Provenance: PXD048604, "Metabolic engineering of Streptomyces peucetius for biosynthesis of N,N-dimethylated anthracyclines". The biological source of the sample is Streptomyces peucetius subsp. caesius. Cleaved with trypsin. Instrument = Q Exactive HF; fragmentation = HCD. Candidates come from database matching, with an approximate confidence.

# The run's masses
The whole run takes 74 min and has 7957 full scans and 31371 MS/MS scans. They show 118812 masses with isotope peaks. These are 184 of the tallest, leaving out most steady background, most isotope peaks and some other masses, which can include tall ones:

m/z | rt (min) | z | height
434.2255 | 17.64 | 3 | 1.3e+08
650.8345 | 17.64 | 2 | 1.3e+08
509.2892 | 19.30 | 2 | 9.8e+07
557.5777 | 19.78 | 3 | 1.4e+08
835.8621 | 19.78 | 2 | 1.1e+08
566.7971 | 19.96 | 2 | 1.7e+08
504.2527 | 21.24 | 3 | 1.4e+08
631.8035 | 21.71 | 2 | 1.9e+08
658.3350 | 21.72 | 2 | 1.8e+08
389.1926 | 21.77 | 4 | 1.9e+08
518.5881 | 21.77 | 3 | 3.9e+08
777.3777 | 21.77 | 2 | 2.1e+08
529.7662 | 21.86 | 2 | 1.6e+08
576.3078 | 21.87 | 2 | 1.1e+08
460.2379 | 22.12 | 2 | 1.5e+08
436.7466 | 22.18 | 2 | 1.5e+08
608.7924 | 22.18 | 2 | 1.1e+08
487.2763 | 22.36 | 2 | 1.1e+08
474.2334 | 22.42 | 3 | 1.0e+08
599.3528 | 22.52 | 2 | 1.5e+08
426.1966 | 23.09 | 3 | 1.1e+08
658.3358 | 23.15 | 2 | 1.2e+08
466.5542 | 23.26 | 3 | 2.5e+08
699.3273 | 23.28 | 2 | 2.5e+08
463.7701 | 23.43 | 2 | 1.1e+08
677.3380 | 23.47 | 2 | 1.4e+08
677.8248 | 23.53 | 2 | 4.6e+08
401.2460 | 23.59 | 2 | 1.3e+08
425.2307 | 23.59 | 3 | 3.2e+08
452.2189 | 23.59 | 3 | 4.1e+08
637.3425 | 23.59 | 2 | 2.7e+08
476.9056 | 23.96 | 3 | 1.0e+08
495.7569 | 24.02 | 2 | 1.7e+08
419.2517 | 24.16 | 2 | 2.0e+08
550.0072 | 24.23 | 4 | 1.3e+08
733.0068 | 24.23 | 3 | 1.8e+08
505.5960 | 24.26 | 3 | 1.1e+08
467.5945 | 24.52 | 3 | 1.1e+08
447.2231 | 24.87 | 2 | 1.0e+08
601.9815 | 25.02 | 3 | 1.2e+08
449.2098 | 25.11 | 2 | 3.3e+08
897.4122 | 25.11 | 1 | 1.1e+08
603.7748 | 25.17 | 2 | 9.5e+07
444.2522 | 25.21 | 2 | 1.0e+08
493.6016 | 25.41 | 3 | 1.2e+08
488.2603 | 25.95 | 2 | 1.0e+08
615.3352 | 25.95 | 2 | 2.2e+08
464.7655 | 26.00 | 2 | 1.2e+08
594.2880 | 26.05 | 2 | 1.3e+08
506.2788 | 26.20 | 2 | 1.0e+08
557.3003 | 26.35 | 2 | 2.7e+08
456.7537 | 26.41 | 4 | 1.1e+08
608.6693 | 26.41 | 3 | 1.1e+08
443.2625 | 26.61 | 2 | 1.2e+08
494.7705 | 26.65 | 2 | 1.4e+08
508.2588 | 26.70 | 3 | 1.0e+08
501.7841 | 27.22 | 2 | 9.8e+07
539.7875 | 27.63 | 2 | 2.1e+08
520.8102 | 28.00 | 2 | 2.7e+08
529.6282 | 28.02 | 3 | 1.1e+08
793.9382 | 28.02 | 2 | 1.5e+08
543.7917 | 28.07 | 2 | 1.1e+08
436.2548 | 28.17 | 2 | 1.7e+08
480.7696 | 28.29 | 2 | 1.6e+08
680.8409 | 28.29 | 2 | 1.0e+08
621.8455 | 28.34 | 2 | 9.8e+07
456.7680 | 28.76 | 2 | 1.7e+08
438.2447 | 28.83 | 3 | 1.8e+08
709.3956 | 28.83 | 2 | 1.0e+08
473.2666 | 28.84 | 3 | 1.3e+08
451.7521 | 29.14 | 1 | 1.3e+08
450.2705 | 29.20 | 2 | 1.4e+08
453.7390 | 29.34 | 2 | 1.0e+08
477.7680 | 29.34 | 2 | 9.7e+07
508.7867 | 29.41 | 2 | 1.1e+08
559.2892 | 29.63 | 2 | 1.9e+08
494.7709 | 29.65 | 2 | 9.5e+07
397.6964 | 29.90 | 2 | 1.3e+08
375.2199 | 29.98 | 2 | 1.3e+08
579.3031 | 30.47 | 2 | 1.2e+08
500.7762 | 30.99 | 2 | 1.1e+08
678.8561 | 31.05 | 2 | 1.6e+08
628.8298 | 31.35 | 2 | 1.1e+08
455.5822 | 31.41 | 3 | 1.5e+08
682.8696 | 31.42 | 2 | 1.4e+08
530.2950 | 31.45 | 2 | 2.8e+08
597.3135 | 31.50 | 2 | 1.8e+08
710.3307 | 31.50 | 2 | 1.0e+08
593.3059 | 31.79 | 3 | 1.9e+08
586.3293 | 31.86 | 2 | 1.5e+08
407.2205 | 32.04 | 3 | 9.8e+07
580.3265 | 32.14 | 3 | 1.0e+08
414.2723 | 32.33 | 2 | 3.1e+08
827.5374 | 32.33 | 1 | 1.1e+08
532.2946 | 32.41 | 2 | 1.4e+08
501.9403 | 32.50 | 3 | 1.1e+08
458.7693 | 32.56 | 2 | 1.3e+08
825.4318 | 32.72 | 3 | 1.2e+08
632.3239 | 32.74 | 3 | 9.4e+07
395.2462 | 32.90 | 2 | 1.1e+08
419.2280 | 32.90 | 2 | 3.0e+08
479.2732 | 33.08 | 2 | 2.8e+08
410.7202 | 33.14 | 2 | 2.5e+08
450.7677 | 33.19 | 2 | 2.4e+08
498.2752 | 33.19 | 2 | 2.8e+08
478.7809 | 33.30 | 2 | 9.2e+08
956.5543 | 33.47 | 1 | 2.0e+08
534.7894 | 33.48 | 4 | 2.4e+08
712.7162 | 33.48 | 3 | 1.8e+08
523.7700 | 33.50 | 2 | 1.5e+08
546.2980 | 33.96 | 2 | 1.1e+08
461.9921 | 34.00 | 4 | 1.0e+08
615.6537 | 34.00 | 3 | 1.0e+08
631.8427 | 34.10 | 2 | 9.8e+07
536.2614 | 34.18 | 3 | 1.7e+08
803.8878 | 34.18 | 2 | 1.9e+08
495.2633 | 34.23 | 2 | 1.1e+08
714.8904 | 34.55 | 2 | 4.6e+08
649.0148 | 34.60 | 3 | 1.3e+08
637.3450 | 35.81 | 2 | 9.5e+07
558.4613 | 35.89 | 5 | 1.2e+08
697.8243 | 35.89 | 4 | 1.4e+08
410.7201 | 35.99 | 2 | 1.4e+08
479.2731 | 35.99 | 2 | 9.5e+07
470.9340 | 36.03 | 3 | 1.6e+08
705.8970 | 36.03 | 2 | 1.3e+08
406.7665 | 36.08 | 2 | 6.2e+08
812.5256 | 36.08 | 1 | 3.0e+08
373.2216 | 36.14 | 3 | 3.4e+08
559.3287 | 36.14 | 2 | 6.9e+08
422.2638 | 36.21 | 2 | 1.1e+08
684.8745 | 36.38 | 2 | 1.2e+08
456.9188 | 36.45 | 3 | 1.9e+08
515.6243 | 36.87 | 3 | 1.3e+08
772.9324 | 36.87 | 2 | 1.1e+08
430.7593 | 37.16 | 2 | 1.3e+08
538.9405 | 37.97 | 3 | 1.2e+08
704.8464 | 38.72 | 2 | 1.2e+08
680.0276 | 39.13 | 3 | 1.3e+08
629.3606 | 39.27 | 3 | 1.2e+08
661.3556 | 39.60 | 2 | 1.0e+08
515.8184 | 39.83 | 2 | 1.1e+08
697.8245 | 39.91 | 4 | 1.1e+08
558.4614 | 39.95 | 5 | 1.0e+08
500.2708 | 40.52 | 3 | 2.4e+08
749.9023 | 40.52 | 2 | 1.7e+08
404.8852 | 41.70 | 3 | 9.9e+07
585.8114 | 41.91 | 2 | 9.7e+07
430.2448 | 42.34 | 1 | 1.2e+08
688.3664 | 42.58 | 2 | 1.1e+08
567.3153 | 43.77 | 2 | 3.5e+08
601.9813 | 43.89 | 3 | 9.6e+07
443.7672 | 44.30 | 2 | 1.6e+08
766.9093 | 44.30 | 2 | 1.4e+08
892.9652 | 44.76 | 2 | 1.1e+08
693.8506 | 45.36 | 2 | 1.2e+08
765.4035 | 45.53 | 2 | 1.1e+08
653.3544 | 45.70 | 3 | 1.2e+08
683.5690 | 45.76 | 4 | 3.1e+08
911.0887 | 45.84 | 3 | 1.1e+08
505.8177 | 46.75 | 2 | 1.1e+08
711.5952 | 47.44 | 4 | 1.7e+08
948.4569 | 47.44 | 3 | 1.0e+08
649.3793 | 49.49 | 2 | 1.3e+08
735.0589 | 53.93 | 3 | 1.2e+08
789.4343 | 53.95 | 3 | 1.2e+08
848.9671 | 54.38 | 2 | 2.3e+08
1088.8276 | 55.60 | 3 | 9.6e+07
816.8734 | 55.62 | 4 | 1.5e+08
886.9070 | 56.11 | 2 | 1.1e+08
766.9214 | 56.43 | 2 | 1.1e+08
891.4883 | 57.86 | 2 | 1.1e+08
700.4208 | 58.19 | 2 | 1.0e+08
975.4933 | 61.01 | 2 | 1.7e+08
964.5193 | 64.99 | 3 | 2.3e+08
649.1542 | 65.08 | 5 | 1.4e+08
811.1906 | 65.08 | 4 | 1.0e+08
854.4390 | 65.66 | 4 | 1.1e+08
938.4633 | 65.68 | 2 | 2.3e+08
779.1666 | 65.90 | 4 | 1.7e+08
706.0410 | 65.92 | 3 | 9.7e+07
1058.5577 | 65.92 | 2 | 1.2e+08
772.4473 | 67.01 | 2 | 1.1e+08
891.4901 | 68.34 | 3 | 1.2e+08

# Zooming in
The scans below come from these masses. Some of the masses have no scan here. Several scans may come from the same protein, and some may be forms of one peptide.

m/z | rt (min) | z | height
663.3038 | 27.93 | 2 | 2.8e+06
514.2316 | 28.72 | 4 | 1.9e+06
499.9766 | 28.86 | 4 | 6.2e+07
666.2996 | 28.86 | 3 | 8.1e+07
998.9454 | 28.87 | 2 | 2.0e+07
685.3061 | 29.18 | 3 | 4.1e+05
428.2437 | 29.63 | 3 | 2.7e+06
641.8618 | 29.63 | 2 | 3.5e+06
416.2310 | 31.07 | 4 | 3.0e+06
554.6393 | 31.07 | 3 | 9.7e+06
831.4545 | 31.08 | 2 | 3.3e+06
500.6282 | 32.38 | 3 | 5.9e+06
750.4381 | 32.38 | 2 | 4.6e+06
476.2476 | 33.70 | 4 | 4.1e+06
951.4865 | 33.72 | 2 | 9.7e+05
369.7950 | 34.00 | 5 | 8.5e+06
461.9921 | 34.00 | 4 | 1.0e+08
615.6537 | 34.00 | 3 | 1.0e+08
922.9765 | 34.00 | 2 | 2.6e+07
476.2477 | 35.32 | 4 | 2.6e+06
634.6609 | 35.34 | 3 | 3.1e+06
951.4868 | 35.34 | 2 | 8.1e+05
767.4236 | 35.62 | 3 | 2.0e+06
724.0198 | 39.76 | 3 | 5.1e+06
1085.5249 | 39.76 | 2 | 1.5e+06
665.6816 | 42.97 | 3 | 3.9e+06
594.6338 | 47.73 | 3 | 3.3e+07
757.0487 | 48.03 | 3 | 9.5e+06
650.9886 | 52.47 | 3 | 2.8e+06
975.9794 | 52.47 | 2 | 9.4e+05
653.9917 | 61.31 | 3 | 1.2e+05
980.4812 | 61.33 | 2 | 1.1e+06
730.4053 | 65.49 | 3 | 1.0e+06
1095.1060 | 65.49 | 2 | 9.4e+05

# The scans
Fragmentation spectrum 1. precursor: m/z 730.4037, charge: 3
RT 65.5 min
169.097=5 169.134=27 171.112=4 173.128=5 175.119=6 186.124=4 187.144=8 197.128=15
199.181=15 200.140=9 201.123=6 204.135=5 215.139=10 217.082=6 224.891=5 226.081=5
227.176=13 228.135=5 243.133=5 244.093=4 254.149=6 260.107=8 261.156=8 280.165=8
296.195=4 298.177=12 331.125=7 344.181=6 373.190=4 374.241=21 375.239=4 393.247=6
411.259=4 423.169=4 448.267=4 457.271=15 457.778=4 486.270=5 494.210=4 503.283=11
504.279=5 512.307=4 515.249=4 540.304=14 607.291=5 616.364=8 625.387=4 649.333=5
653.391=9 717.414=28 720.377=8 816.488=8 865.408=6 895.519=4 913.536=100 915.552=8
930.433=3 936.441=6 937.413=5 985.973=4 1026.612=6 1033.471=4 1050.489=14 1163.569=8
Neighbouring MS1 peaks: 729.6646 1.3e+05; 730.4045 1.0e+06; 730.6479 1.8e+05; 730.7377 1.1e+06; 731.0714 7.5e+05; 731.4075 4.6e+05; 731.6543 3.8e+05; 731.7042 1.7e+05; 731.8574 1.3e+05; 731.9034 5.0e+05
What each peak is:
- 204.135: y2
- 261.156: y3
- 374.241: y4
- 503.283: y5
- 616.364: y6
- 717.414: y7
- 816.488: y8
- 913.536: y9
- 457.271: y9++
- 1026.612: y10
- 227.176: b2
- 486.270: b4
- 649.333: b5
- 720.377: b6
- 936.441: b8
- 1050.489: b9
- 1163.569: b10
- 186.124: y2-H2O
- 895.519: y9-H2O
- 448.267: y9-H2O++
- 1033.471: b9-NH3
- 199.181: a2
- 169.134: int(PV-CO)
- 171.112: int(LG)
- 173.128: int(VT-CO)
- 187.144: int(TL-CO)
- 197.128: int(PV)
- 200.140: int(NI-CO)
- 201.123: int(VT)
- 215.139: int(TL)
- 217.082: int(SE)
- 226.081: int(EN-H2O)
- 228.135: int(NI)
- 243.133: int(LE)
- 244.093: int(EN)
- 260.107: int(MQ)
- 280.165: int(PVT-H2O)
- 298.177: int(PVT)
- 331.125: int(SEN)
- 344.181: int(TLE)
- 373.190: int(IMQ)
- 411.259: int(IPVT)
- 423.169: int(MQY)
- 494.210: int(MQYA)
- 540.304: int(PVTLE)
- 653.391: int(PVTLEL)
Peptide matches:
1) LIMQYASENIIPVTLELGGK (very strong)
From: Aldehyde dehydrogenase family protein (OGH68_24875, A0ABY6IBK7)

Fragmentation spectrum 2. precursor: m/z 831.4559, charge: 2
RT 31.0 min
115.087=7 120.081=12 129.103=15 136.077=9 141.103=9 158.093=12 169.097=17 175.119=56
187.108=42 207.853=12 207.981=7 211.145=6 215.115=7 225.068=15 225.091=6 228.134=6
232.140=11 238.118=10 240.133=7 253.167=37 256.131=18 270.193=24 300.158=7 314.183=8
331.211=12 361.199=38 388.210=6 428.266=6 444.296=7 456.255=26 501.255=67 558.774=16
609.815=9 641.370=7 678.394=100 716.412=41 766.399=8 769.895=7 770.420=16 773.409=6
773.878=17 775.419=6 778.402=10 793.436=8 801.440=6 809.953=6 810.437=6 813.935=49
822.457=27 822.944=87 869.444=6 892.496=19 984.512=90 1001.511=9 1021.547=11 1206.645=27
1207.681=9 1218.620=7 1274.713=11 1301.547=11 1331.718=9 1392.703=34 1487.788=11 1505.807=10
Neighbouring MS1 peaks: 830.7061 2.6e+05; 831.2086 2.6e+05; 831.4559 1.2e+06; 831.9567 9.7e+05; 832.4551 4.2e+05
What each peak is:
- 175.119: y1
- 232.140: y2
- 331.211: y3
- 444.296: y4
- 678.394: y6
- 892.496: y8
- 1021.547: y9
- 1206.645: y11
- 1392.703: y13
- 270.193: b2
- 456.255: b4
- 641.370: b6
- 770.420: b7
- 984.512: b9
- 1218.620: b11
- 609.815: b11++
- 1331.718: b12
- 1487.788: b14
- 158.093: y1-NH3
- 215.115: y2-NH3
- 314.183: y3-NH3
- 775.419: y7-H2O
- 388.210: y7-H2O++
- 766.399: y14-NH3++
- 253.167: b2-NH3
- 428.266: a4
- 822.457: precursor-H2O++
- 822.944: precursor-NH3++
- 136.077: imm Y
Peptide matches:
1) LRGEGKEVDAYIVGR (very strong)

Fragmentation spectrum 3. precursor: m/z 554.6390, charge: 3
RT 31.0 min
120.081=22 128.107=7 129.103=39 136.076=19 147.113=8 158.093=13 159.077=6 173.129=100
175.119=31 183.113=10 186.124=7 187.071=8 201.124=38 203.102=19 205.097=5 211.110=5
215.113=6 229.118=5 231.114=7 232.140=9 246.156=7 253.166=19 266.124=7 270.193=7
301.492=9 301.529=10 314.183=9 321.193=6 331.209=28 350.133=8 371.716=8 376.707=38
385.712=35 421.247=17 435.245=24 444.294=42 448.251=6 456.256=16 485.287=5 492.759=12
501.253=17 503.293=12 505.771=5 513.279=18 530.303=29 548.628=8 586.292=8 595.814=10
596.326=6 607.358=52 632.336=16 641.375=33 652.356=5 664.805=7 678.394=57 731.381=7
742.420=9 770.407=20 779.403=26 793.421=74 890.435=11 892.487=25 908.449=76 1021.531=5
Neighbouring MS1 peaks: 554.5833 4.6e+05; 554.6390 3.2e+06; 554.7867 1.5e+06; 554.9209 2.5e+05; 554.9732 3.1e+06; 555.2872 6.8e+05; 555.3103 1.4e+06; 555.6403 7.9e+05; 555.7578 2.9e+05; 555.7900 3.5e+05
The same neutral mass as scan 2, in a different charge state and at about the same time. Recurring here: scan 2's b6, y1, y2, y3, y4, y6, y8 and y9.
What each peak is:
- 175.119: y1
- 232.140: y2
- 331.209: y3
- 444.294: y4
- 607.358: y5
- 678.394: y6
- 793.421: y7
- 892.487: y8
- 1021.531: y9
- 270.193: b2
- 456.256: b4
- 513.279: b5
- 641.375: b6
- 321.193: b6++
- 385.712: b7++
- 435.245: b8++
- 492.759: b9++
- 158.093: y1-NH3
- 215.113: y2-NH3
- 314.183: y3-NH3
- 253.166: b2-NH3
- 376.707: b7-H2O++
- 485.287: a5
- 548.628: precursor-H2O+++
- 159.077: int(GE-CO)
- 186.124: int(GK)
- 187.071: int(GE)
- 201.124: int(EV-CO)
- 211.110: int(EV-H2O)
- 229.118: int(EV)
- 350.133: int(DAY)
- 136.076: imm Y
Peptide matches:
1) LRGEGKEVDAYIVGR (very strong)

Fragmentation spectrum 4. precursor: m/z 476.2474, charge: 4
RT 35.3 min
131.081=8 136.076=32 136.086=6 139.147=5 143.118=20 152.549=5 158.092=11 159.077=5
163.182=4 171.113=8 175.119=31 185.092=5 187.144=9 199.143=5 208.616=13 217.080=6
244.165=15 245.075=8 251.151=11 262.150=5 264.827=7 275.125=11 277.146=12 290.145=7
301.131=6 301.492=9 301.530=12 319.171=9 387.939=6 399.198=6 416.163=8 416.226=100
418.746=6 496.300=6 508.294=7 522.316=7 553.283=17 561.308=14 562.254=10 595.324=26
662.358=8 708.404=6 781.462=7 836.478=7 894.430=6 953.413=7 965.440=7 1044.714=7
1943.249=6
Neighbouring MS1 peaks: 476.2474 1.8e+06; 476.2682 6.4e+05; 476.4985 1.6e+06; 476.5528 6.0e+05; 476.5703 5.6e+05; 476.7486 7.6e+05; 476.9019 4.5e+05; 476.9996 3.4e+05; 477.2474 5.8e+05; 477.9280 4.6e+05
What each peak is:
- 175.119: y1
- 319.171: y3
- 416.226: y4
- 208.616: y4++
- 553.283: y5
- 277.146: y5++
- 836.478: y8
- 418.746: y8++
- 159.077: b1
- 953.413: b7
- 562.254: b9++
- 158.092: y1-NH3
- 399.198: y4-NH3
- 131.081: a1
- 244.165: a2
- 143.118: int(IG-CO)
- 171.113: int(IG)
- 185.092: int(PS)
- 217.080: int(DE-CO)
- 245.075: int(DE)
- 251.151: int(LH)
- 275.125: int(HH)
- 301.131: int(HY)
- 136.076: imm Y
Peptide matches:
1) (cam)-TLHHYDEIGLLHPSGR (strong)

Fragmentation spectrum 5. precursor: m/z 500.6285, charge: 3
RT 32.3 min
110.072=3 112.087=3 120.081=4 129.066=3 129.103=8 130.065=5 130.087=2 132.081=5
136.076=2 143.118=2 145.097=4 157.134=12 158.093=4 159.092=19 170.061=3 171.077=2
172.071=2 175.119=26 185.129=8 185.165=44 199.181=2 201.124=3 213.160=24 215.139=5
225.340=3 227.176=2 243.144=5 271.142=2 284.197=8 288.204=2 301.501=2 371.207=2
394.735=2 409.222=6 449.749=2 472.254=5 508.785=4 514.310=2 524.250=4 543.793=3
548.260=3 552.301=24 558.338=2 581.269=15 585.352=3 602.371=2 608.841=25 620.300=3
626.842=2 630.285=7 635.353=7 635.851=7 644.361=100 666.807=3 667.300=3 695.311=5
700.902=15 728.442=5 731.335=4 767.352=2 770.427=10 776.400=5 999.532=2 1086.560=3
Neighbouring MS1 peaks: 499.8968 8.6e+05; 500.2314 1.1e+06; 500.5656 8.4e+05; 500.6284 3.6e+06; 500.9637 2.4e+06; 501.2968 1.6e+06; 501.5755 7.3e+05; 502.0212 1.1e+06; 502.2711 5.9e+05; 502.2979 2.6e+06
What each peak is:
- 175.119: y1
- 602.371: y5
- 508.785: y9++
- 552.301: y10++
- 608.841: y11++
- 644.361: y12++
- 700.902: y13++
- 213.160: b2
- 284.197: b3
- 158.093: y1-NH3
- 514.310: y4-NH3
- 449.749: y8-NH3++
- 999.532: y9-NH3
- 1086.560: y10-NH3
- 635.353: y12-H2O++
- 635.851: y12-NH3++
- 185.165: a2
- 157.134: int(LA-CO)
- 185.129: int(LA)
- 201.124: int(LS)
- 112.087: imm R-NH3
Peptide matches:
1) VLALSTQGQASLRR (very strong)

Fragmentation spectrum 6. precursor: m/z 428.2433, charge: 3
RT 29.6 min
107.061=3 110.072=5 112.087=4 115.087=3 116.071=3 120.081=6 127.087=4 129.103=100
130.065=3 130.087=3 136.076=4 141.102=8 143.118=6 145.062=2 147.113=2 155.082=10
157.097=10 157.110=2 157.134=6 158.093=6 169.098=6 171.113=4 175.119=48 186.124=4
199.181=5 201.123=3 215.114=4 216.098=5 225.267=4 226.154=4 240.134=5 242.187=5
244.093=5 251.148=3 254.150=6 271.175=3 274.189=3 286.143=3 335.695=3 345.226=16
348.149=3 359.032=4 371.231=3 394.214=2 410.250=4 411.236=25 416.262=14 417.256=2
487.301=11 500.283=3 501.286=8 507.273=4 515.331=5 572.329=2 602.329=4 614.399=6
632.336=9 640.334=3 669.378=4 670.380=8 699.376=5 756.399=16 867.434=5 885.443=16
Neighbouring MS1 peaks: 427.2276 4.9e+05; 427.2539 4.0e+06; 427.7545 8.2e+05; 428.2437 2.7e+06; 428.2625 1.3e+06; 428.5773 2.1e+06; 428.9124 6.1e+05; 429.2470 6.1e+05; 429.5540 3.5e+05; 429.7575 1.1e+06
What each peak is:
- 175.119: y1
- 345.226: y3
- 416.262: y4
- 487.301: y5
- 602.329: y6
- 699.376: y7
- 756.399: y8
- 885.443: y9
- 507.273: y10++
- 157.097: b2
- 157.110: y1-H2O
- 158.093: y1-NH3
- 271.175: y2-NH3
- 867.434: y9-H2O
- 129.103: a2
- 242.187: a3
- 127.087: int(GP-CO)
- 143.118: int(GL-CO)
- 155.082: int(GP)
- 171.113: int(GL)
- 371.231: int(LKE)
- 112.087: imm R-NH3
Peptide matches:
1) GVLKEGPDAAGLR (very strong)

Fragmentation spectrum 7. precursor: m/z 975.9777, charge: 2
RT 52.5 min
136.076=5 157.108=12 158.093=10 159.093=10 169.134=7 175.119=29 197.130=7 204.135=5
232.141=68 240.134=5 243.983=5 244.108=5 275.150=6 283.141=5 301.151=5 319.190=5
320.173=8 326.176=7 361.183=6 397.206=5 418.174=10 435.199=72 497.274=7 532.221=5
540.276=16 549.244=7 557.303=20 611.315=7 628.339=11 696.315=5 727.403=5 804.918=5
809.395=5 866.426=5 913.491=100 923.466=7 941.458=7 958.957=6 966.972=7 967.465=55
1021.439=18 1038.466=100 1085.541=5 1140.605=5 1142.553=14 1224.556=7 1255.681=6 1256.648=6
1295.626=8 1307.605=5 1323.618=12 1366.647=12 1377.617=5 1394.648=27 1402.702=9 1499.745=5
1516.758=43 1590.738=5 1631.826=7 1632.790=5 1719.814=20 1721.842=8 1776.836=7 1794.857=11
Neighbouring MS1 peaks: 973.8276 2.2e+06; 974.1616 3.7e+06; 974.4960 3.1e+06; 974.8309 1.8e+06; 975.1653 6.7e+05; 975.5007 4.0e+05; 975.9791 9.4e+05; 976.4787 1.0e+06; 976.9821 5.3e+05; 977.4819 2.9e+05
What each peak is:
- 175.119: y1
- 232.141: y2
- 361.183: y3
- 557.303: y5
- 628.339: y6
- 727.403: y7
- 913.491: y8
- 1085.541: y10
- 1142.553: y11
- 1402.702: y13
- 1516.758: y14
- 1794.857: y16
- 320.173: b2
- 435.199: b3
- 549.244: b4
- 696.315: b5
- 809.395: b6
- 866.426: b7
- 1038.466: b9
- 1224.556: b10
- 1323.618: b11
- 1394.648: b12
- 1719.814: b15
- 1776.836: b16
- 157.108: y1-H2O
- 158.093: y1-NH3
- 540.276: y5-NH3
- 611.315: y6-NH3
- 1499.745: y14-NH3
- 418.174: b3-NH3
- 532.221: b4-NH3
- 1021.439: b9-NH3
- 1377.617: b12-NH3
- 1295.626: a11
- 1366.647: a12
- 966.972: precursor-H2O++
- 967.465: precursor-NH3++
- 169.134: int(PV-CO)
- 197.130: int(PV)
- 397.206: int(APVE)
- 136.076: imm Y
- 159.093: imm W
Peptide matches:
1) RYDNFIGGDWVAPVEGR (very strong)
From: Aldehyde dehydrogenase family protein (OGH68_24875, A0ABY6IBK7)

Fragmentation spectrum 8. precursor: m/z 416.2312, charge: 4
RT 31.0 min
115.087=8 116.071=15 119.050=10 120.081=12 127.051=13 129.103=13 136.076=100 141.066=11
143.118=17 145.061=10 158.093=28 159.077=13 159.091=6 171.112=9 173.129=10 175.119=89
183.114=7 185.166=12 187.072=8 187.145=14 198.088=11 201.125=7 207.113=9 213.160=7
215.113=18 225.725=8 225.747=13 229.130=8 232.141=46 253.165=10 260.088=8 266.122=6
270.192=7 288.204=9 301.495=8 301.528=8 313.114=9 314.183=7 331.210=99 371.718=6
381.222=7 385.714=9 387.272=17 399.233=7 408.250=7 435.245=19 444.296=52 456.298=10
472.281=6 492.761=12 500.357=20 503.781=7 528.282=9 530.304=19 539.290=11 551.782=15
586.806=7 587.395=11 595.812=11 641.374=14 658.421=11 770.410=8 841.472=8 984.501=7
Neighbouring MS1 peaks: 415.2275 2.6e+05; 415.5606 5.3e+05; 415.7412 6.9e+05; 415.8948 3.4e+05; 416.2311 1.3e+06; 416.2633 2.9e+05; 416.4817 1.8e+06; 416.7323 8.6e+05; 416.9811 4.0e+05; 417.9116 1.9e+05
Same neutral mass as scan 3, in a different charge state and at about the same time. Recurring here: that scan's b6, b7++, b8++, b9++, y1, y2, y3 and y4.
What each peak is:
- 175.119: y1
- 232.141: y2
- 331.210: y3
- 444.296: y4
- 270.192: b2
- 641.374: b6
- 770.410: b7
- 385.714: b7++
- 435.245: b8++
- 984.501: b9
- 492.761: b9++
- 528.282: b10++
- 158.093: y1-NH3
- 215.113: y2-NH3
- 314.183: y3-NH3
- 253.165: b2-NH3
- 159.077: int(GE-CO)
- 185.166: int(IV-CO)
- 187.072: int(GE)
- 213.160: int(IV)
- 136.076: imm Y
Peptide matches:
1) LRGEGKEVDAYIVGR (very strong)

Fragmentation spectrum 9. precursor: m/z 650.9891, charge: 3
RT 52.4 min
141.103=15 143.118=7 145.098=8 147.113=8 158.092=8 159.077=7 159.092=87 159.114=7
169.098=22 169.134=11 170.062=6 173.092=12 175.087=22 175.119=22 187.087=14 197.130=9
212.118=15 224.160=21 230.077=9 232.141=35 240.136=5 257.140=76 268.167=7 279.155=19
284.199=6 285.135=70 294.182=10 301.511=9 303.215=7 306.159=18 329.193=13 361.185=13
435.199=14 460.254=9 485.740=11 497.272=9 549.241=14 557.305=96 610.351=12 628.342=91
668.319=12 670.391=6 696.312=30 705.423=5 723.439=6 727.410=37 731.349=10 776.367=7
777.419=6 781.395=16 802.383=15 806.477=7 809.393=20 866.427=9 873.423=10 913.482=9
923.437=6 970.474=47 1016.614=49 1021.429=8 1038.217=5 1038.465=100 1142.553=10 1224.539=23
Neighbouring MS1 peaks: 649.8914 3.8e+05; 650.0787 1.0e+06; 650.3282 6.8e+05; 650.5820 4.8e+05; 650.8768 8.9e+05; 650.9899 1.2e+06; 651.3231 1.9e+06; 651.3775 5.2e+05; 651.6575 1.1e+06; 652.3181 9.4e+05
Same neutral mass as scan 7, in a different charge state and at about the same time. Recurring here: scan 7's y1, y2, y3, y5, y6, y7, y8 and y11.
What each peak is:
- 175.119: y1
- 232.141: y2
- 361.185: y3
- 460.254: y4
- 557.305: y5
- 279.155: y5++
- 628.342: y6
- 727.410: y7
- 913.482: y8
- 1142.553: y11
- 435.199: b3
- 549.241: b4
- 696.312: b5
- 809.393: b6
- 866.427: b7
- 923.437: b8
- 1038.465: b9
- 1224.539: b10
- 158.092: y1-NH3
- 306.159: y6-NH3++
- 1021.429: b9-NH3
- 668.319: a5
- 781.395: a6
- 141.103: int(AP-CO)
- 169.098: int(AP)
- 169.134: int(PV-CO)
- 197.130: int(PV)
- 230.077: int(DN)
- 268.167: int(VAP)
- 159.092: imm W
Peptide matches:
1) RYDNFIGGDWVAPVEGR (very strong)
From: Aldehyde dehydrogenase family protein (OGH68_24875, A0ABY6IBK7)

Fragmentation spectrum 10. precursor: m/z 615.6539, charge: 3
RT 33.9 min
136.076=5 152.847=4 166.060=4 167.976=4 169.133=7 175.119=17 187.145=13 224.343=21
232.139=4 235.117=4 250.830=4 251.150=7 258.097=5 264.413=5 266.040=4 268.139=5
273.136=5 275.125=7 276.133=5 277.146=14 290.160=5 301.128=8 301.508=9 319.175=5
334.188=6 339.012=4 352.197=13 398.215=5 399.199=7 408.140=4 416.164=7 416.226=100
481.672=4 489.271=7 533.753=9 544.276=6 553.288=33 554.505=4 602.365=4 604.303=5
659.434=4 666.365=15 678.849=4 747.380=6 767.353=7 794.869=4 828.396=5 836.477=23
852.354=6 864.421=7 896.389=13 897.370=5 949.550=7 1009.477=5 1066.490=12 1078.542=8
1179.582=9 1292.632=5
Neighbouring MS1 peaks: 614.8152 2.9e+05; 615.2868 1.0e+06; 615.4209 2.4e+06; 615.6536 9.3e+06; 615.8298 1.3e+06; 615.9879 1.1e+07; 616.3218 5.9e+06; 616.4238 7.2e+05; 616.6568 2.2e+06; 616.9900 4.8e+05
Relative to scan 4, this peptide measures about 57.02 Da lighter. Shared peaks include scan 4's y1, y3, y4, y5, y5++ and y8. Shifted by that mass, divided by the ion's charge: that scan's b7 to 896.389, b9++ to 533.753.
What each peak is:
- 175.119: y1
- 232.139: y2
- 319.175: y3
- 416.226: y4
- 553.288: y5
- 277.146: y5++
- 666.365: y6
- 836.477: y8
- 949.550: y9
- 678.849: y12++
- 747.380: y13++
- 544.276: y14+++
- 352.197: b3
- 767.353: b6
- 896.389: b7
- 1009.477: b8
- 1066.490: b9
- 533.753: b9++
- 1179.582: b10
- 398.215: y4-H2O
- 399.199: y4-NH3
- 268.139: y5-H2O++
- 334.188: b3-H2O
- 187.145: a2
- 235.117: int(HP)
- 251.150: int(LH)
- 273.136: int(HY-CO)
- 275.125: int(HH)
- 301.128: int(HY)
- 408.140: int(YDE)
- 136.076: imm Y
Peptide matches:
1) TLHHYDEIGLLHPSGR (very strong)

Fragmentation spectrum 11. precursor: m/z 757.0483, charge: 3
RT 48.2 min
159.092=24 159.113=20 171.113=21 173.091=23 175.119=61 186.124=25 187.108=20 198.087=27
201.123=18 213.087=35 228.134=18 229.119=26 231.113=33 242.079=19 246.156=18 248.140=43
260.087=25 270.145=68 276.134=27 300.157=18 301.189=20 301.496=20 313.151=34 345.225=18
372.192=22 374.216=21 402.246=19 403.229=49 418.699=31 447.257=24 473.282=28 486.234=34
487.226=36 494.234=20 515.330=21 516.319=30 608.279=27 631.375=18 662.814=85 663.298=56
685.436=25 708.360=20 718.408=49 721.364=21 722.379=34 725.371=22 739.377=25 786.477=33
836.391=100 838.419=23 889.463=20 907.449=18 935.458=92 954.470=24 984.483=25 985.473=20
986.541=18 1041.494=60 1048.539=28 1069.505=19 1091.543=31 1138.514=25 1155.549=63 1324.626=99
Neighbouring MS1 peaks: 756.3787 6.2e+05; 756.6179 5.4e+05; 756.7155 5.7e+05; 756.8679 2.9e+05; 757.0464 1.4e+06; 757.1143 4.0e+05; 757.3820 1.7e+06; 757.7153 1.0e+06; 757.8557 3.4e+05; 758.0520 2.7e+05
What each peak is:
- 175.119: y1
- 374.216: y3
- 473.282: y4
- 739.377: y6
- 954.470: y8
- 1069.505: y9
- 1324.626: y12
- 662.814: y12++
- 276.134: b2
- 721.364: y6-H2O
- 372.192: b3-NH3
- 486.234: b4-H2O
- 487.226: b4-NH3
- 248.140: a2
- 300.157: int(EVA)
Peptide matches:
1) QFLDIGTGLPSADNTHEVAQR (strong)

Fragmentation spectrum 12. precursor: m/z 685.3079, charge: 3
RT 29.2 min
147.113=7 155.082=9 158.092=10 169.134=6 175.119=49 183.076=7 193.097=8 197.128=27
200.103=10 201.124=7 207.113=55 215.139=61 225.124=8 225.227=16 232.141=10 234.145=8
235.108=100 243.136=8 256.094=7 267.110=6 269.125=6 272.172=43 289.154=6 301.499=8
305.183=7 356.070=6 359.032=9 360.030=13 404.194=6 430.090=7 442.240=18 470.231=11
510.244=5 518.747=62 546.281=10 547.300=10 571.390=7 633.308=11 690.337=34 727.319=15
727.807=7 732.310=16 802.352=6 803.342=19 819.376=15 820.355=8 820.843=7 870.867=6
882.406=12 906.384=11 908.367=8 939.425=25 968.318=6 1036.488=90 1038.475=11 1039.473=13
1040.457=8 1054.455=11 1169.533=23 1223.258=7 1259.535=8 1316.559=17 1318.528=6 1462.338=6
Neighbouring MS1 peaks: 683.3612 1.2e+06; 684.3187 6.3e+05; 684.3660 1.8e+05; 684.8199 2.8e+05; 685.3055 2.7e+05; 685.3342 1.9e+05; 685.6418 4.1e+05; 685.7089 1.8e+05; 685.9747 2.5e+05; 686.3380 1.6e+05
What each peak is:
- 175.119: y1
- 546.281: y4
- 633.308: y5
- 690.337: y6
- 819.376: y7
- 1039.473: y9
- 1259.535: y11
- 727.319: y12++
- 820.355: y14++
- 870.867: y15++
- 906.384: y16++
- 243.136: b2
- 158.092: y1-NH3
- 802.352: y7-NH3
- 225.124: b2-H2O
- 1054.455: b10-H2O
- 215.139: a2
Peptide matches:
1) ELATGEH(cam)GYGYEGSSFHR (moderate)

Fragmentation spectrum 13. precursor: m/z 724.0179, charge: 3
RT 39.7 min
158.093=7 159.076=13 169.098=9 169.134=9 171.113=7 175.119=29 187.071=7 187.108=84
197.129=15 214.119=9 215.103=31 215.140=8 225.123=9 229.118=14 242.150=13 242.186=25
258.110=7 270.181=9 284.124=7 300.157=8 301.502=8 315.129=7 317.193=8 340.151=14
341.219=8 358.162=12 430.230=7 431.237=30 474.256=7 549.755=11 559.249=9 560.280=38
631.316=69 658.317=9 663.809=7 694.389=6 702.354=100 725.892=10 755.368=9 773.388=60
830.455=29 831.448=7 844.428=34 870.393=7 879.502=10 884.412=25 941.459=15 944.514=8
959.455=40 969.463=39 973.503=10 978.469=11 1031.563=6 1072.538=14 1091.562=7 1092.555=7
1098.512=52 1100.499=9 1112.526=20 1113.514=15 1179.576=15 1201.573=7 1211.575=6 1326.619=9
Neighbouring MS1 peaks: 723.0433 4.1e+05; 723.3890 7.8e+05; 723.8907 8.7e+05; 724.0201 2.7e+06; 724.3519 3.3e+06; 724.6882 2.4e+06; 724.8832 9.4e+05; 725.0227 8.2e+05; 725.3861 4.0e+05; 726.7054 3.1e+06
What each peak is:
- 175.119: y1
- 317.193: y3
- 431.237: y4
- 560.280: y5
- 631.316: y6
- 702.354: y7
- 773.388: y8
- 844.428: y9
- 959.455: y10
- 1072.538: y11
- 1201.573: y12
- 978.469: y19++
- 215.103: b2
- 658.317: b6
- 870.393: b8
- 969.463: b9
- 1098.512: b10
- 549.755: b10++
- 1211.575: b11
- 1326.619: b12
- 663.809: b12++
- 158.093: y1-NH3
- 284.124: b3-H2O
- 187.108: a2
- 159.076: int(SA)
- 169.134: int(PV-CO)
- 187.071: int(DA)
- 197.129: int(PV)
- 214.119: int(AAA)
- 229.118: int(VE)
- 258.110: int(DAA)
- 300.157: int(IDA)
- 315.129: int(AEN)
- 340.151: int(EID-H2O)
- 358.162: int(EID)
Peptide matches:
1) DVSAERDPVEIDAAAAENAAR (very strong)

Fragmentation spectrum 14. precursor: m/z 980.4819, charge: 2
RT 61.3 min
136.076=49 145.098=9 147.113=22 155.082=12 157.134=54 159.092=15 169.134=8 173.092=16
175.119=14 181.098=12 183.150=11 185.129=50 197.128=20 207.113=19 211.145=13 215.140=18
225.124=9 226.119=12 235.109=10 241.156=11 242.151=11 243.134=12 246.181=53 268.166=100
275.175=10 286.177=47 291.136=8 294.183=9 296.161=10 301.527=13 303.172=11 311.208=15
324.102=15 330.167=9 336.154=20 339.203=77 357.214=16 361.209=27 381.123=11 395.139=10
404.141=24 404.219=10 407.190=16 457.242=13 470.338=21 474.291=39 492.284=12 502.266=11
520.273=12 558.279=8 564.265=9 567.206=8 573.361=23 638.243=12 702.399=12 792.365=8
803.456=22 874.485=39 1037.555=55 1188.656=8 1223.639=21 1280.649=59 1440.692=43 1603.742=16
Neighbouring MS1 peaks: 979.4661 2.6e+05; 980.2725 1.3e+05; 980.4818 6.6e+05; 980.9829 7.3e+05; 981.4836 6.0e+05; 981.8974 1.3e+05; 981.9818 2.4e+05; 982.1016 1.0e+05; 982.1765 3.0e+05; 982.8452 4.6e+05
What each peak is:
- 147.113: y1
- 246.181: y2
- 361.209: y3
- 474.291: y4
- 573.361: y5
- 702.399: y6
- 803.456: y7
- 874.485: y8
- 1037.555: y9
- 1223.639: y10
- 1280.649: y11
- 1440.692: y12
- 1603.742: y13
- 185.129: b2
- 286.177: b3
- 357.214: b4
- 520.273: b5
- 268.166: b3-H2O
- 339.203: b4-H2O
- 502.266: b5-H2O
- 157.134: a2
- 492.284: a5
- 145.098: int(TA-CO)
- 155.082: int(TA-H2O)
- 173.092: int(TA)
- 197.128: int(LT-H2O)
- 207.113: int(AY-CO)
- 215.140: int(LT)
- 235.109: int(AY)
- 324.102: int(YC(cam))
- 330.167: int(TEV)
- 336.154: int(TAY)
- 381.123: int(YC(cam)G)
- 395.139: int(AYC(cam))
- 404.141: int(C(cam)GW)
- 567.206: int(YC(cam)GW)
- 136.076: imm Y
- 159.092: imm W
Peptide matches:
1) ALTAYC(cam)GWYATEVLDVK (very strong)

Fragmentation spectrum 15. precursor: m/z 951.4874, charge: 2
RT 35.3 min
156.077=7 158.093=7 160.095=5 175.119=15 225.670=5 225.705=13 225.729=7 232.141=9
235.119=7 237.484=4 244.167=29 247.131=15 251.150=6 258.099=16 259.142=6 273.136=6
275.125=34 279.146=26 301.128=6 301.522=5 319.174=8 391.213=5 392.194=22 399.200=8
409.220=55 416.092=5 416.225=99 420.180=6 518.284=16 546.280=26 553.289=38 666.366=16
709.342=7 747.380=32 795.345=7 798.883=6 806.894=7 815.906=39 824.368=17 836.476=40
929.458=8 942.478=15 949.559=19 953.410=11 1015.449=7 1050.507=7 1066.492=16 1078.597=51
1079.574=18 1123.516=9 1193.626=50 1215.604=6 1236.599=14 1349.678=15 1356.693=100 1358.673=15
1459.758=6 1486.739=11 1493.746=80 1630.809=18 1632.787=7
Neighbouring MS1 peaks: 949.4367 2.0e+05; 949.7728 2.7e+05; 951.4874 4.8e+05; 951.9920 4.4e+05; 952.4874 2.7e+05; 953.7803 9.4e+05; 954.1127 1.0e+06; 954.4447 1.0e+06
The same neutral mass as scan 4, at another charge and at about the same time. The peaks in common include scan 4's b7, y1, y3, y4, y5 and y8.
What each peak is:
- 175.119: y1
- 232.141: y2
- 319.174: y3
- 416.225: y4
- 553.289: y5
- 666.366: y6
- 836.476: y8
- 949.559: y9
- 1078.597: y10
- 1193.626: y11
- 1356.693: y12
- 1493.746: y13
- 747.380: y13++
- 1630.809: y14
- 815.906: y14++
- 409.220: b3
- 546.280: b4
- 709.342: b5
- 824.368: b6
- 953.410: b7
- 1066.492: b8
- 1123.516: b9
- 1236.599: b10
- 1349.678: b11
- 1486.739: b12
- 158.093: y1-NH3
- 399.200: y4-NH3
- 806.894: y14-H2O++
- 391.213: b3-H2O
- 244.167: a2
- 518.284: a4
- 942.478: precursor-H2O++
- 235.119: int(HP)
- 247.131: int(HH-CO)
- 251.150: int(LH)
- 273.136: int(HY-CO)
- 275.125: int(HH)
- 301.128: int(HY)
Peptide matches:
1) (cam)-TLHHYDEIGLLHPSGR (moderate)

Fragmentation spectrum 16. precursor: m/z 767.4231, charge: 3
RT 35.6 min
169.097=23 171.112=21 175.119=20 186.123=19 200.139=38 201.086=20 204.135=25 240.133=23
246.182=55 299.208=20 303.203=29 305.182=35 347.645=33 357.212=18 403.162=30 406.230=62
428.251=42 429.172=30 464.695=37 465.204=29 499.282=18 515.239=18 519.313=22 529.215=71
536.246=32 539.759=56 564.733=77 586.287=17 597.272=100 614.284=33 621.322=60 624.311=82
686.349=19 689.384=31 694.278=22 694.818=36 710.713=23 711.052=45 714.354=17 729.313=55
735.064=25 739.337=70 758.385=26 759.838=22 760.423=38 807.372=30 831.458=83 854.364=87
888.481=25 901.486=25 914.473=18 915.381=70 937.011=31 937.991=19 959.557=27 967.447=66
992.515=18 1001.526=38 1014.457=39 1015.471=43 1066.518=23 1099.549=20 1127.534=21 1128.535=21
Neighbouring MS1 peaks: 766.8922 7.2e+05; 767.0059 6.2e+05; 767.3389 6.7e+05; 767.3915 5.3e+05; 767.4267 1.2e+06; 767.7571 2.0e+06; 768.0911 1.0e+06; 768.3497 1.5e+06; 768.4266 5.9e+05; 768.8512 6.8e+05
What each peak is: no assignments
Peptide matches: no confident match

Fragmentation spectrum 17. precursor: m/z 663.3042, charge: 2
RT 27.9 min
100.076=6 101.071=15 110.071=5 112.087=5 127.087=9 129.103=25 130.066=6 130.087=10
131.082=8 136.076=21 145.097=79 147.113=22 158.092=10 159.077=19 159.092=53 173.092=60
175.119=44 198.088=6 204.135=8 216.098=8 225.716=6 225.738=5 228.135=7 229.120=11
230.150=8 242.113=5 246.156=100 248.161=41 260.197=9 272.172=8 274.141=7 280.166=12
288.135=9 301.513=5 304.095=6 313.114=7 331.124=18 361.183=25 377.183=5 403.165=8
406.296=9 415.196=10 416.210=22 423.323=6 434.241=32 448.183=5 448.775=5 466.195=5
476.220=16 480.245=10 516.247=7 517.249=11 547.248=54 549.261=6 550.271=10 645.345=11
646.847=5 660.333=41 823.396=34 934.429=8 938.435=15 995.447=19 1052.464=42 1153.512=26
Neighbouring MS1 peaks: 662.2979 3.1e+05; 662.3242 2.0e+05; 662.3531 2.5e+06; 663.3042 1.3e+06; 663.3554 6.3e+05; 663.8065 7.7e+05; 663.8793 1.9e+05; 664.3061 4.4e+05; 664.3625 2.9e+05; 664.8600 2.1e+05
What each peak is:
- 175.119: y1
- 246.156: y2
- 361.183: y3
- 547.248: y5
- 660.333: y6
- 823.396: y7
- 995.447: y9
- 1052.464: y10
- 1153.512: y11
- 173.092: b2
- 274.141: b3
- 158.092: y1-NH3
- 145.097: a2
- 131.082: int(TG-CO)
- 159.077: int(TG)
- 198.088: int(TGG-H2O)
- 216.098: int(TGG)
- 331.124: int(TGGD)
- 112.087: imm R-NH3
- 136.076: imm Y
Peptide matches:
1) TATGGDYLADDAR (very strong)

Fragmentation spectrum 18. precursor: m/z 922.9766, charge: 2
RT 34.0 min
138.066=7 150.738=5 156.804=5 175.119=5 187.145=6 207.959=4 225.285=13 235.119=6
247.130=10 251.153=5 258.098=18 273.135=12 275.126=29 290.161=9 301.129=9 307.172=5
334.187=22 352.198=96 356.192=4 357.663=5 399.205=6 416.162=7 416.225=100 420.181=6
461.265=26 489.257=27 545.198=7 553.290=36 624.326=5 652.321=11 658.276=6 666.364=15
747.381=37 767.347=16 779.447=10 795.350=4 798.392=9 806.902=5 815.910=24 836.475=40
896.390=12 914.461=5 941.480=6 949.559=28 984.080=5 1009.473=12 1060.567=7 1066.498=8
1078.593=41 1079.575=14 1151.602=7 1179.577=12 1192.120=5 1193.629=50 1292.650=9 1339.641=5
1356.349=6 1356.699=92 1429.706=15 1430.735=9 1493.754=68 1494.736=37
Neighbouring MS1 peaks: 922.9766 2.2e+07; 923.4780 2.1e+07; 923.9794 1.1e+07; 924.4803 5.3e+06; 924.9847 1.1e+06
Same neutral mass as scan 10, in a different charge state and at about the same time. Shared peaks include that scan's b10, y1, y4, y5, y6, y8, y9 and y13++.
What each peak is:
- 175.119: y1
- 416.225: y4
- 553.290: y5
- 666.364: y6
- 779.447: y7
- 836.475: y8
- 949.559: y9
- 1078.593: y10
- 1193.629: y11
- 1356.699: y12
- 1493.754: y13
- 747.381: y13++
- 815.910: y14++
- 352.198: b3
- 489.257: b4
- 652.321: b5
- 767.347: b6
- 896.390: b7
- 1009.473: b8
- 1066.498: b9
- 1179.577: b10
- 806.902: y14-H2O++
- 334.187: b3-H2O
- 187.145: a2
- 461.265: a4
- 624.326: a5
- 914.461: precursor-NH3++
- 235.119: int(HP)
- 247.130: int(HH-CO)
- 251.153: int(LH)
- 273.135: int(HY-CO)
- 275.126: int(HH)
- 301.129: int(HY)
- 545.198: int(HYDE)
Peptide matches:
1) TLHHYDEIGLLHPSGR (very strong)

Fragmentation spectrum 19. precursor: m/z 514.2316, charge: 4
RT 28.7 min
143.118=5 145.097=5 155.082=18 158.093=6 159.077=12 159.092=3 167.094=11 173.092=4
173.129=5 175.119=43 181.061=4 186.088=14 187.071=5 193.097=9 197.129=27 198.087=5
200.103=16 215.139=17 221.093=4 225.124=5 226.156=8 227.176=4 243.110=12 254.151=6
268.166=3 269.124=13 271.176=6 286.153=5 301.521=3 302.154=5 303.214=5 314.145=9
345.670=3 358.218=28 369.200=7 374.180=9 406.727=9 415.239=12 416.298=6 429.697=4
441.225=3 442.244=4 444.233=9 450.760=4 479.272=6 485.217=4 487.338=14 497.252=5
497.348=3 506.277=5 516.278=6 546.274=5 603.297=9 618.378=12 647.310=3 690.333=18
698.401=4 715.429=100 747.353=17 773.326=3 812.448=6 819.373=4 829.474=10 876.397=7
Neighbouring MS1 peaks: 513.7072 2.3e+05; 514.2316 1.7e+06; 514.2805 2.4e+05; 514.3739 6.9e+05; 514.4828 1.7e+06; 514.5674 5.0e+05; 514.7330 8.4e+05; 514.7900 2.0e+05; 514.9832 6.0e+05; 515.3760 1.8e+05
What each peak is:
- 175.119: y1
- 369.200: y2
- 603.297: y4
- 302.154: y4++
- 690.333: y5
- 345.670: y5++
- 747.353: y6
- 374.180: y6++
- 876.397: y7
- 485.217: y12+++
- 158.093: y1-NH3
- 429.697: y7-H2O++
- 225.124: b2-H2O
- 215.139: a2
Peptide matches:
1) ELATGEHGYGYEGSSFH(cam)R (weak)

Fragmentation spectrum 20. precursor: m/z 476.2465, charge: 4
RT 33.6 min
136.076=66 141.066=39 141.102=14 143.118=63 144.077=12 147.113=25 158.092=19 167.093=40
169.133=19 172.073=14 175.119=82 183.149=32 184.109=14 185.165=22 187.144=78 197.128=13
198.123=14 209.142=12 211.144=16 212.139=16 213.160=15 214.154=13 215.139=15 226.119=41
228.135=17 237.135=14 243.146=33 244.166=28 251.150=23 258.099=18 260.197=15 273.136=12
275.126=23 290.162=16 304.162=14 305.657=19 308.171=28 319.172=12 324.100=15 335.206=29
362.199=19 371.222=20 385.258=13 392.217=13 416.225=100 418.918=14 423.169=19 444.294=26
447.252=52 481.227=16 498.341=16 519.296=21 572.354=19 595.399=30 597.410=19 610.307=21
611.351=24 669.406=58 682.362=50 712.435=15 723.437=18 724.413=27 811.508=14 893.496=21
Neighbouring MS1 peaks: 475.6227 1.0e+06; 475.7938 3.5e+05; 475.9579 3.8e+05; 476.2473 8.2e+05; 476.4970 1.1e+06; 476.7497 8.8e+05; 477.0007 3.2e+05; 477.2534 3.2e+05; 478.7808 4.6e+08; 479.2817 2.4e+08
What each peak is:
- 175.119: y1
- 319.172: y3
- 416.225: y4
- 610.307: y5
- 305.657: y5++
- 362.199: y6++
- 893.496: y8
- 447.252: y8++
- 215.139: b2
- 158.092: y1-NH3
- 197.128: b2-H2O
- 187.144: a2
- 136.076: imm Y
Peptide matches:
1) TLHHYDEIGLLH(cam)PSGR (weak)

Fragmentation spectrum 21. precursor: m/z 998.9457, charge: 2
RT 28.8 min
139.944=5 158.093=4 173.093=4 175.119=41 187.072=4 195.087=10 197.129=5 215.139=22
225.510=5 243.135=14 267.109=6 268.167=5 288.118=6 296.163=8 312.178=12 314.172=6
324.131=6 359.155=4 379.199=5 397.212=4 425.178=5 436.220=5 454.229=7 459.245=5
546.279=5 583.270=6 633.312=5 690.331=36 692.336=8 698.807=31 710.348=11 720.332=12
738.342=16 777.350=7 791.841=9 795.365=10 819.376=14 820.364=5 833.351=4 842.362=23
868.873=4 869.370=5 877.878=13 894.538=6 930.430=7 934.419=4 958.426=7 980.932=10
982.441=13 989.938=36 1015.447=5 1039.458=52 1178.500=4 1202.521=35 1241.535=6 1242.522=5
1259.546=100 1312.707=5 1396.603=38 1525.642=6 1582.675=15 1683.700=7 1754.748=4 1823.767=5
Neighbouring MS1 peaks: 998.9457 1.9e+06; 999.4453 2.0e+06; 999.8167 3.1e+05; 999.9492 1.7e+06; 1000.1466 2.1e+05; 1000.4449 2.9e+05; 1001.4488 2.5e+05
What each peak is:
- 175.119: y1
- 312.178: y2
- 459.245: y3
- 546.279: y4
- 633.312: y5
- 690.331: y6
- 819.376: y7
- 982.441: y8
- 1039.458: y9
- 1202.521: y10
- 1259.546: y11
- 1396.603: y12
- 698.807: y12++
- 1525.642: y13
- 1582.675: y14
- 791.841: y14++
- 1683.700: y15
- 842.362: y15++
- 1754.748: y16
- 877.878: y16++
- 934.419: y17++
- 243.135: b2
- 314.172: b3
- 738.342: b7
- 795.365: b8
- 958.426: b9
- 1015.447: b10
- 1178.500: b11
- 158.093: y1-NH3
- 1241.535: y11-H2O
- 1242.522: y11-NH3
- 833.351: y15-H2O++
- 868.873: y16-H2O++
- 869.370: y16-NH3++
- 296.163: b3-H2O
- 397.212: b4-H2O
- 454.229: b5-H2O
- 583.270: b6-H2O
- 720.332: b7-H2O
- 777.350: b8-H2O
- 215.139: a2
- 710.348: a7
- 930.430: a9
- 989.938: precursor-H2O++
- 173.093: int(AT)
- 187.072: int(GE)
- 195.087: int(HG)
- 267.109: int(EH)
- 288.118: int(TGE)
- 324.131: int(GEH)
- 359.155: int(ATGE)
- 425.178: int(TGEH)
Peptide matches:
1) ELATGEHGYGYEGSSFHR (very strong)

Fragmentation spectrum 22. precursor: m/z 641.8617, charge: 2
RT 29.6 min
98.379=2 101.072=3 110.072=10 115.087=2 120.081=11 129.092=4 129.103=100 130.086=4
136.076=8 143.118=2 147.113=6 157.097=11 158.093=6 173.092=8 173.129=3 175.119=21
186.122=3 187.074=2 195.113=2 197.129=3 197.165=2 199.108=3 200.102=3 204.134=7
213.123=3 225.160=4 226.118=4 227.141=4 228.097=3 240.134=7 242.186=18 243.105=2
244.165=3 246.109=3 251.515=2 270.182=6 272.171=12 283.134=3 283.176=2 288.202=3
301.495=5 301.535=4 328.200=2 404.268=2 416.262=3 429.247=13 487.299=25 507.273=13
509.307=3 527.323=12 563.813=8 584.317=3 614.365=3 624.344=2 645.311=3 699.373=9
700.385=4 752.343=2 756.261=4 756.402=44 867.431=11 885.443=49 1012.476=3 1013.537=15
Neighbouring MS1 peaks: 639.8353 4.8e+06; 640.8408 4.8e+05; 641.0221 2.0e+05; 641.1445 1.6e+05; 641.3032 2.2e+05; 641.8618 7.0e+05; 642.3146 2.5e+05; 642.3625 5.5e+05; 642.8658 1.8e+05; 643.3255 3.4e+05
The same neutral mass as scan 6, in a different charge state and at about the same time. The peaks in common include that scan's b2, y1, y4, y5, y7, y8, y9 and y10++.
What each peak is:
- 175.119: y1
- 288.202: y2
- 416.262: y4
- 487.299: y5
- 699.373: y7
- 756.402: y8
- 885.443: y9
- 1013.537: y10
- 507.273: y10++
- 563.813: y11++
- 157.097: b2
- 270.182: b3
- 527.323: b5
- 158.093: y1-NH3
- 328.200: y3-NH3
- 584.317: y6-H2O
- 867.431: y9-H2O
- 509.307: b5-H2O
- 129.103: a2
- 242.186: a3
- 200.102: int(AAG)
Peptide matches:
1) GVLKEGPDAAGLR (very strong)

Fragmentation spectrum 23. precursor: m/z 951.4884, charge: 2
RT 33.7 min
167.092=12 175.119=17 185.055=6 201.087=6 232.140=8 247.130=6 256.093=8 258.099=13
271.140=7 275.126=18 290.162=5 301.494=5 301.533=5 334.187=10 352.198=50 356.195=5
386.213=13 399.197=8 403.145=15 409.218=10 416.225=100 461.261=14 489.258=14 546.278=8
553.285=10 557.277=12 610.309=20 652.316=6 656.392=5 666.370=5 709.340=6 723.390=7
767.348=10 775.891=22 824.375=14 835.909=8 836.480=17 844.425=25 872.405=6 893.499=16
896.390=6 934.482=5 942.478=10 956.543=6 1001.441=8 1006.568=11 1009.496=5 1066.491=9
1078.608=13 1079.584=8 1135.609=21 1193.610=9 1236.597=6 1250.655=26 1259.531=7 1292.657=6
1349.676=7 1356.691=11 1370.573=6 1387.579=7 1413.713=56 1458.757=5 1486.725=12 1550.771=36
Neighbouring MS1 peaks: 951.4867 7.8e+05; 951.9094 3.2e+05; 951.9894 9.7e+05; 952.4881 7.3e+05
Against scan 10, this peptide measures about 57.02 Da heavier. Recurring here: scan 10's b3, b6, b7, b9, y1, y2 and y4. Shifted by that mass, divided by the ion's charge: scan 10's y5 to 610.309, y6 to 723.390, y8 to 893.499, y9 to 1006.568, y13++ to 775.891.
What each peak is:
- 175.119: y1
- 232.140: y2
- 416.225: y4
- 610.309: y5
- 723.390: y6
- 836.480: y7
- 893.499: y8
- 1006.568: y9
- 1135.609: y10
- 1250.655: y11
- 1413.713: y12
- 1550.771: y13
- 775.891: y13++
- 844.425: y14++
- 352.198: b3
- 489.258: b4
- 652.316: b5
- 767.348: b6
- 896.390: b7
- 1066.491: b9
- 1292.657: b11
- 1486.725: b12
- 835.909: b14++
- 399.197: y4-NH3
- 334.187: b3-H2O
- 461.261: a4
- 1458.757: a12
- 942.478: precursor-H2O++
- 247.130: int(HH-CO)
- 275.126: int(HH)
Peptide matches:
1) TLHHYDEIGLLH(cam)PSGR (moderate)

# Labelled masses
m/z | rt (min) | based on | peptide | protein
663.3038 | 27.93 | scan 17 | TATGGDYLADDAR | -
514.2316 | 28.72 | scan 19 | ELATGEHGYGYEGSSFH(cam)R (only a guess) | -
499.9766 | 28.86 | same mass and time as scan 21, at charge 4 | ELATGEHGYGYEGSSFHR | -
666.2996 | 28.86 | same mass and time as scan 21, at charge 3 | ELATGEHGYGYEGSSFHR | -
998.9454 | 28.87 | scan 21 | ELATGEHGYGYEGSSFHR | -
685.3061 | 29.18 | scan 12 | ELATGEH(cam)GYGYEGSSFHR (uncertain) | -
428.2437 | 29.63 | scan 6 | GVLKEGPDAAGLR | -
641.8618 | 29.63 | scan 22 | GVLKEGPDAAGLR | -
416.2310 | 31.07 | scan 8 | LRGEGKEVDAYIVGR | -
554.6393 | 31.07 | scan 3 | LRGEGKEVDAYIVGR | -
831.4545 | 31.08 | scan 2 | LRGEGKEVDAYIVGR | -
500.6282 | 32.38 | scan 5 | VLALSTQGQASLRR | -
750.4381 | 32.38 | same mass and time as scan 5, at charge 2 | VLALSTQGQASLRR | -
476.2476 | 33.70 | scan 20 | TLHHYDEIGLLH(cam)PSGR (only a guess) | -
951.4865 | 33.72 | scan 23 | TLHHYDEIGLLH(cam)PSGR (uncertain) | -
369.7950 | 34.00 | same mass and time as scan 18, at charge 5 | TLHHYDEIGLLHPSGR | -
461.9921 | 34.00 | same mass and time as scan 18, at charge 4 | TLHHYDEIGLLHPSGR | -
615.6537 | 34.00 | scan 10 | TLHHYDEIGLLHPSGR | -
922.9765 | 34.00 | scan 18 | TLHHYDEIGLLHPSGR | -
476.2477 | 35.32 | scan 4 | (cam)-TLHHYDEIGLLHPSGR | -
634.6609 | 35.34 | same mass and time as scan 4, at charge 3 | (cam)-TLHHYDEIGLLHPSGR | -
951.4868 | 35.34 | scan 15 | (cam)-TLHHYDEIGLLHPSGR (uncertain) | -
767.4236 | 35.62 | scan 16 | unlabelled | -
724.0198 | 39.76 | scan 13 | DVSAERDPVEIDAAAAENAAR | -
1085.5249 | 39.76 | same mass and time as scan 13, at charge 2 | DVSAERDPVEIDAAAAENAAR | -
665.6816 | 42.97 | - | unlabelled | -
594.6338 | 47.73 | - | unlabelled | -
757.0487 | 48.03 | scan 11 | QFLDIGTGLPSADNTHEVAQR | -
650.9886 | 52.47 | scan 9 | RYDNFIGGDWVAPVEGR | Aldehyde dehydrogenase family protein (A0ABY6IBK7)
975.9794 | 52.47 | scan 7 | RYDNFIGGDWVAPVEGR | Aldehyde dehydrogenase family protein (A0ABY6IBK7)
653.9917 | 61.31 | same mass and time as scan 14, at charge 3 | ALTAYC(cam)GWYATEVLDVK | -
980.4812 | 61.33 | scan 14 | ALTAYC(cam)GWYATEVLDVK | -
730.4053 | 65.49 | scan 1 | LIMQYASENIIPVTLELGGK | Aldehyde dehydrogenase family protein (A0ABY6IBK7)
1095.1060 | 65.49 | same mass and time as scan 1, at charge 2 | LIMQYASENIIPVTLELGGK | Aldehyde dehydrogenase family protein (A0ABY6IBK7)

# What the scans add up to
- Scans 1, 7 and 9: 2 peptides of Aldehyde dehydrogenase family protein (OGH68_24875, A0ABY6IBK7). These scans cover residues 18-34 and 247-266 of its 505 residues.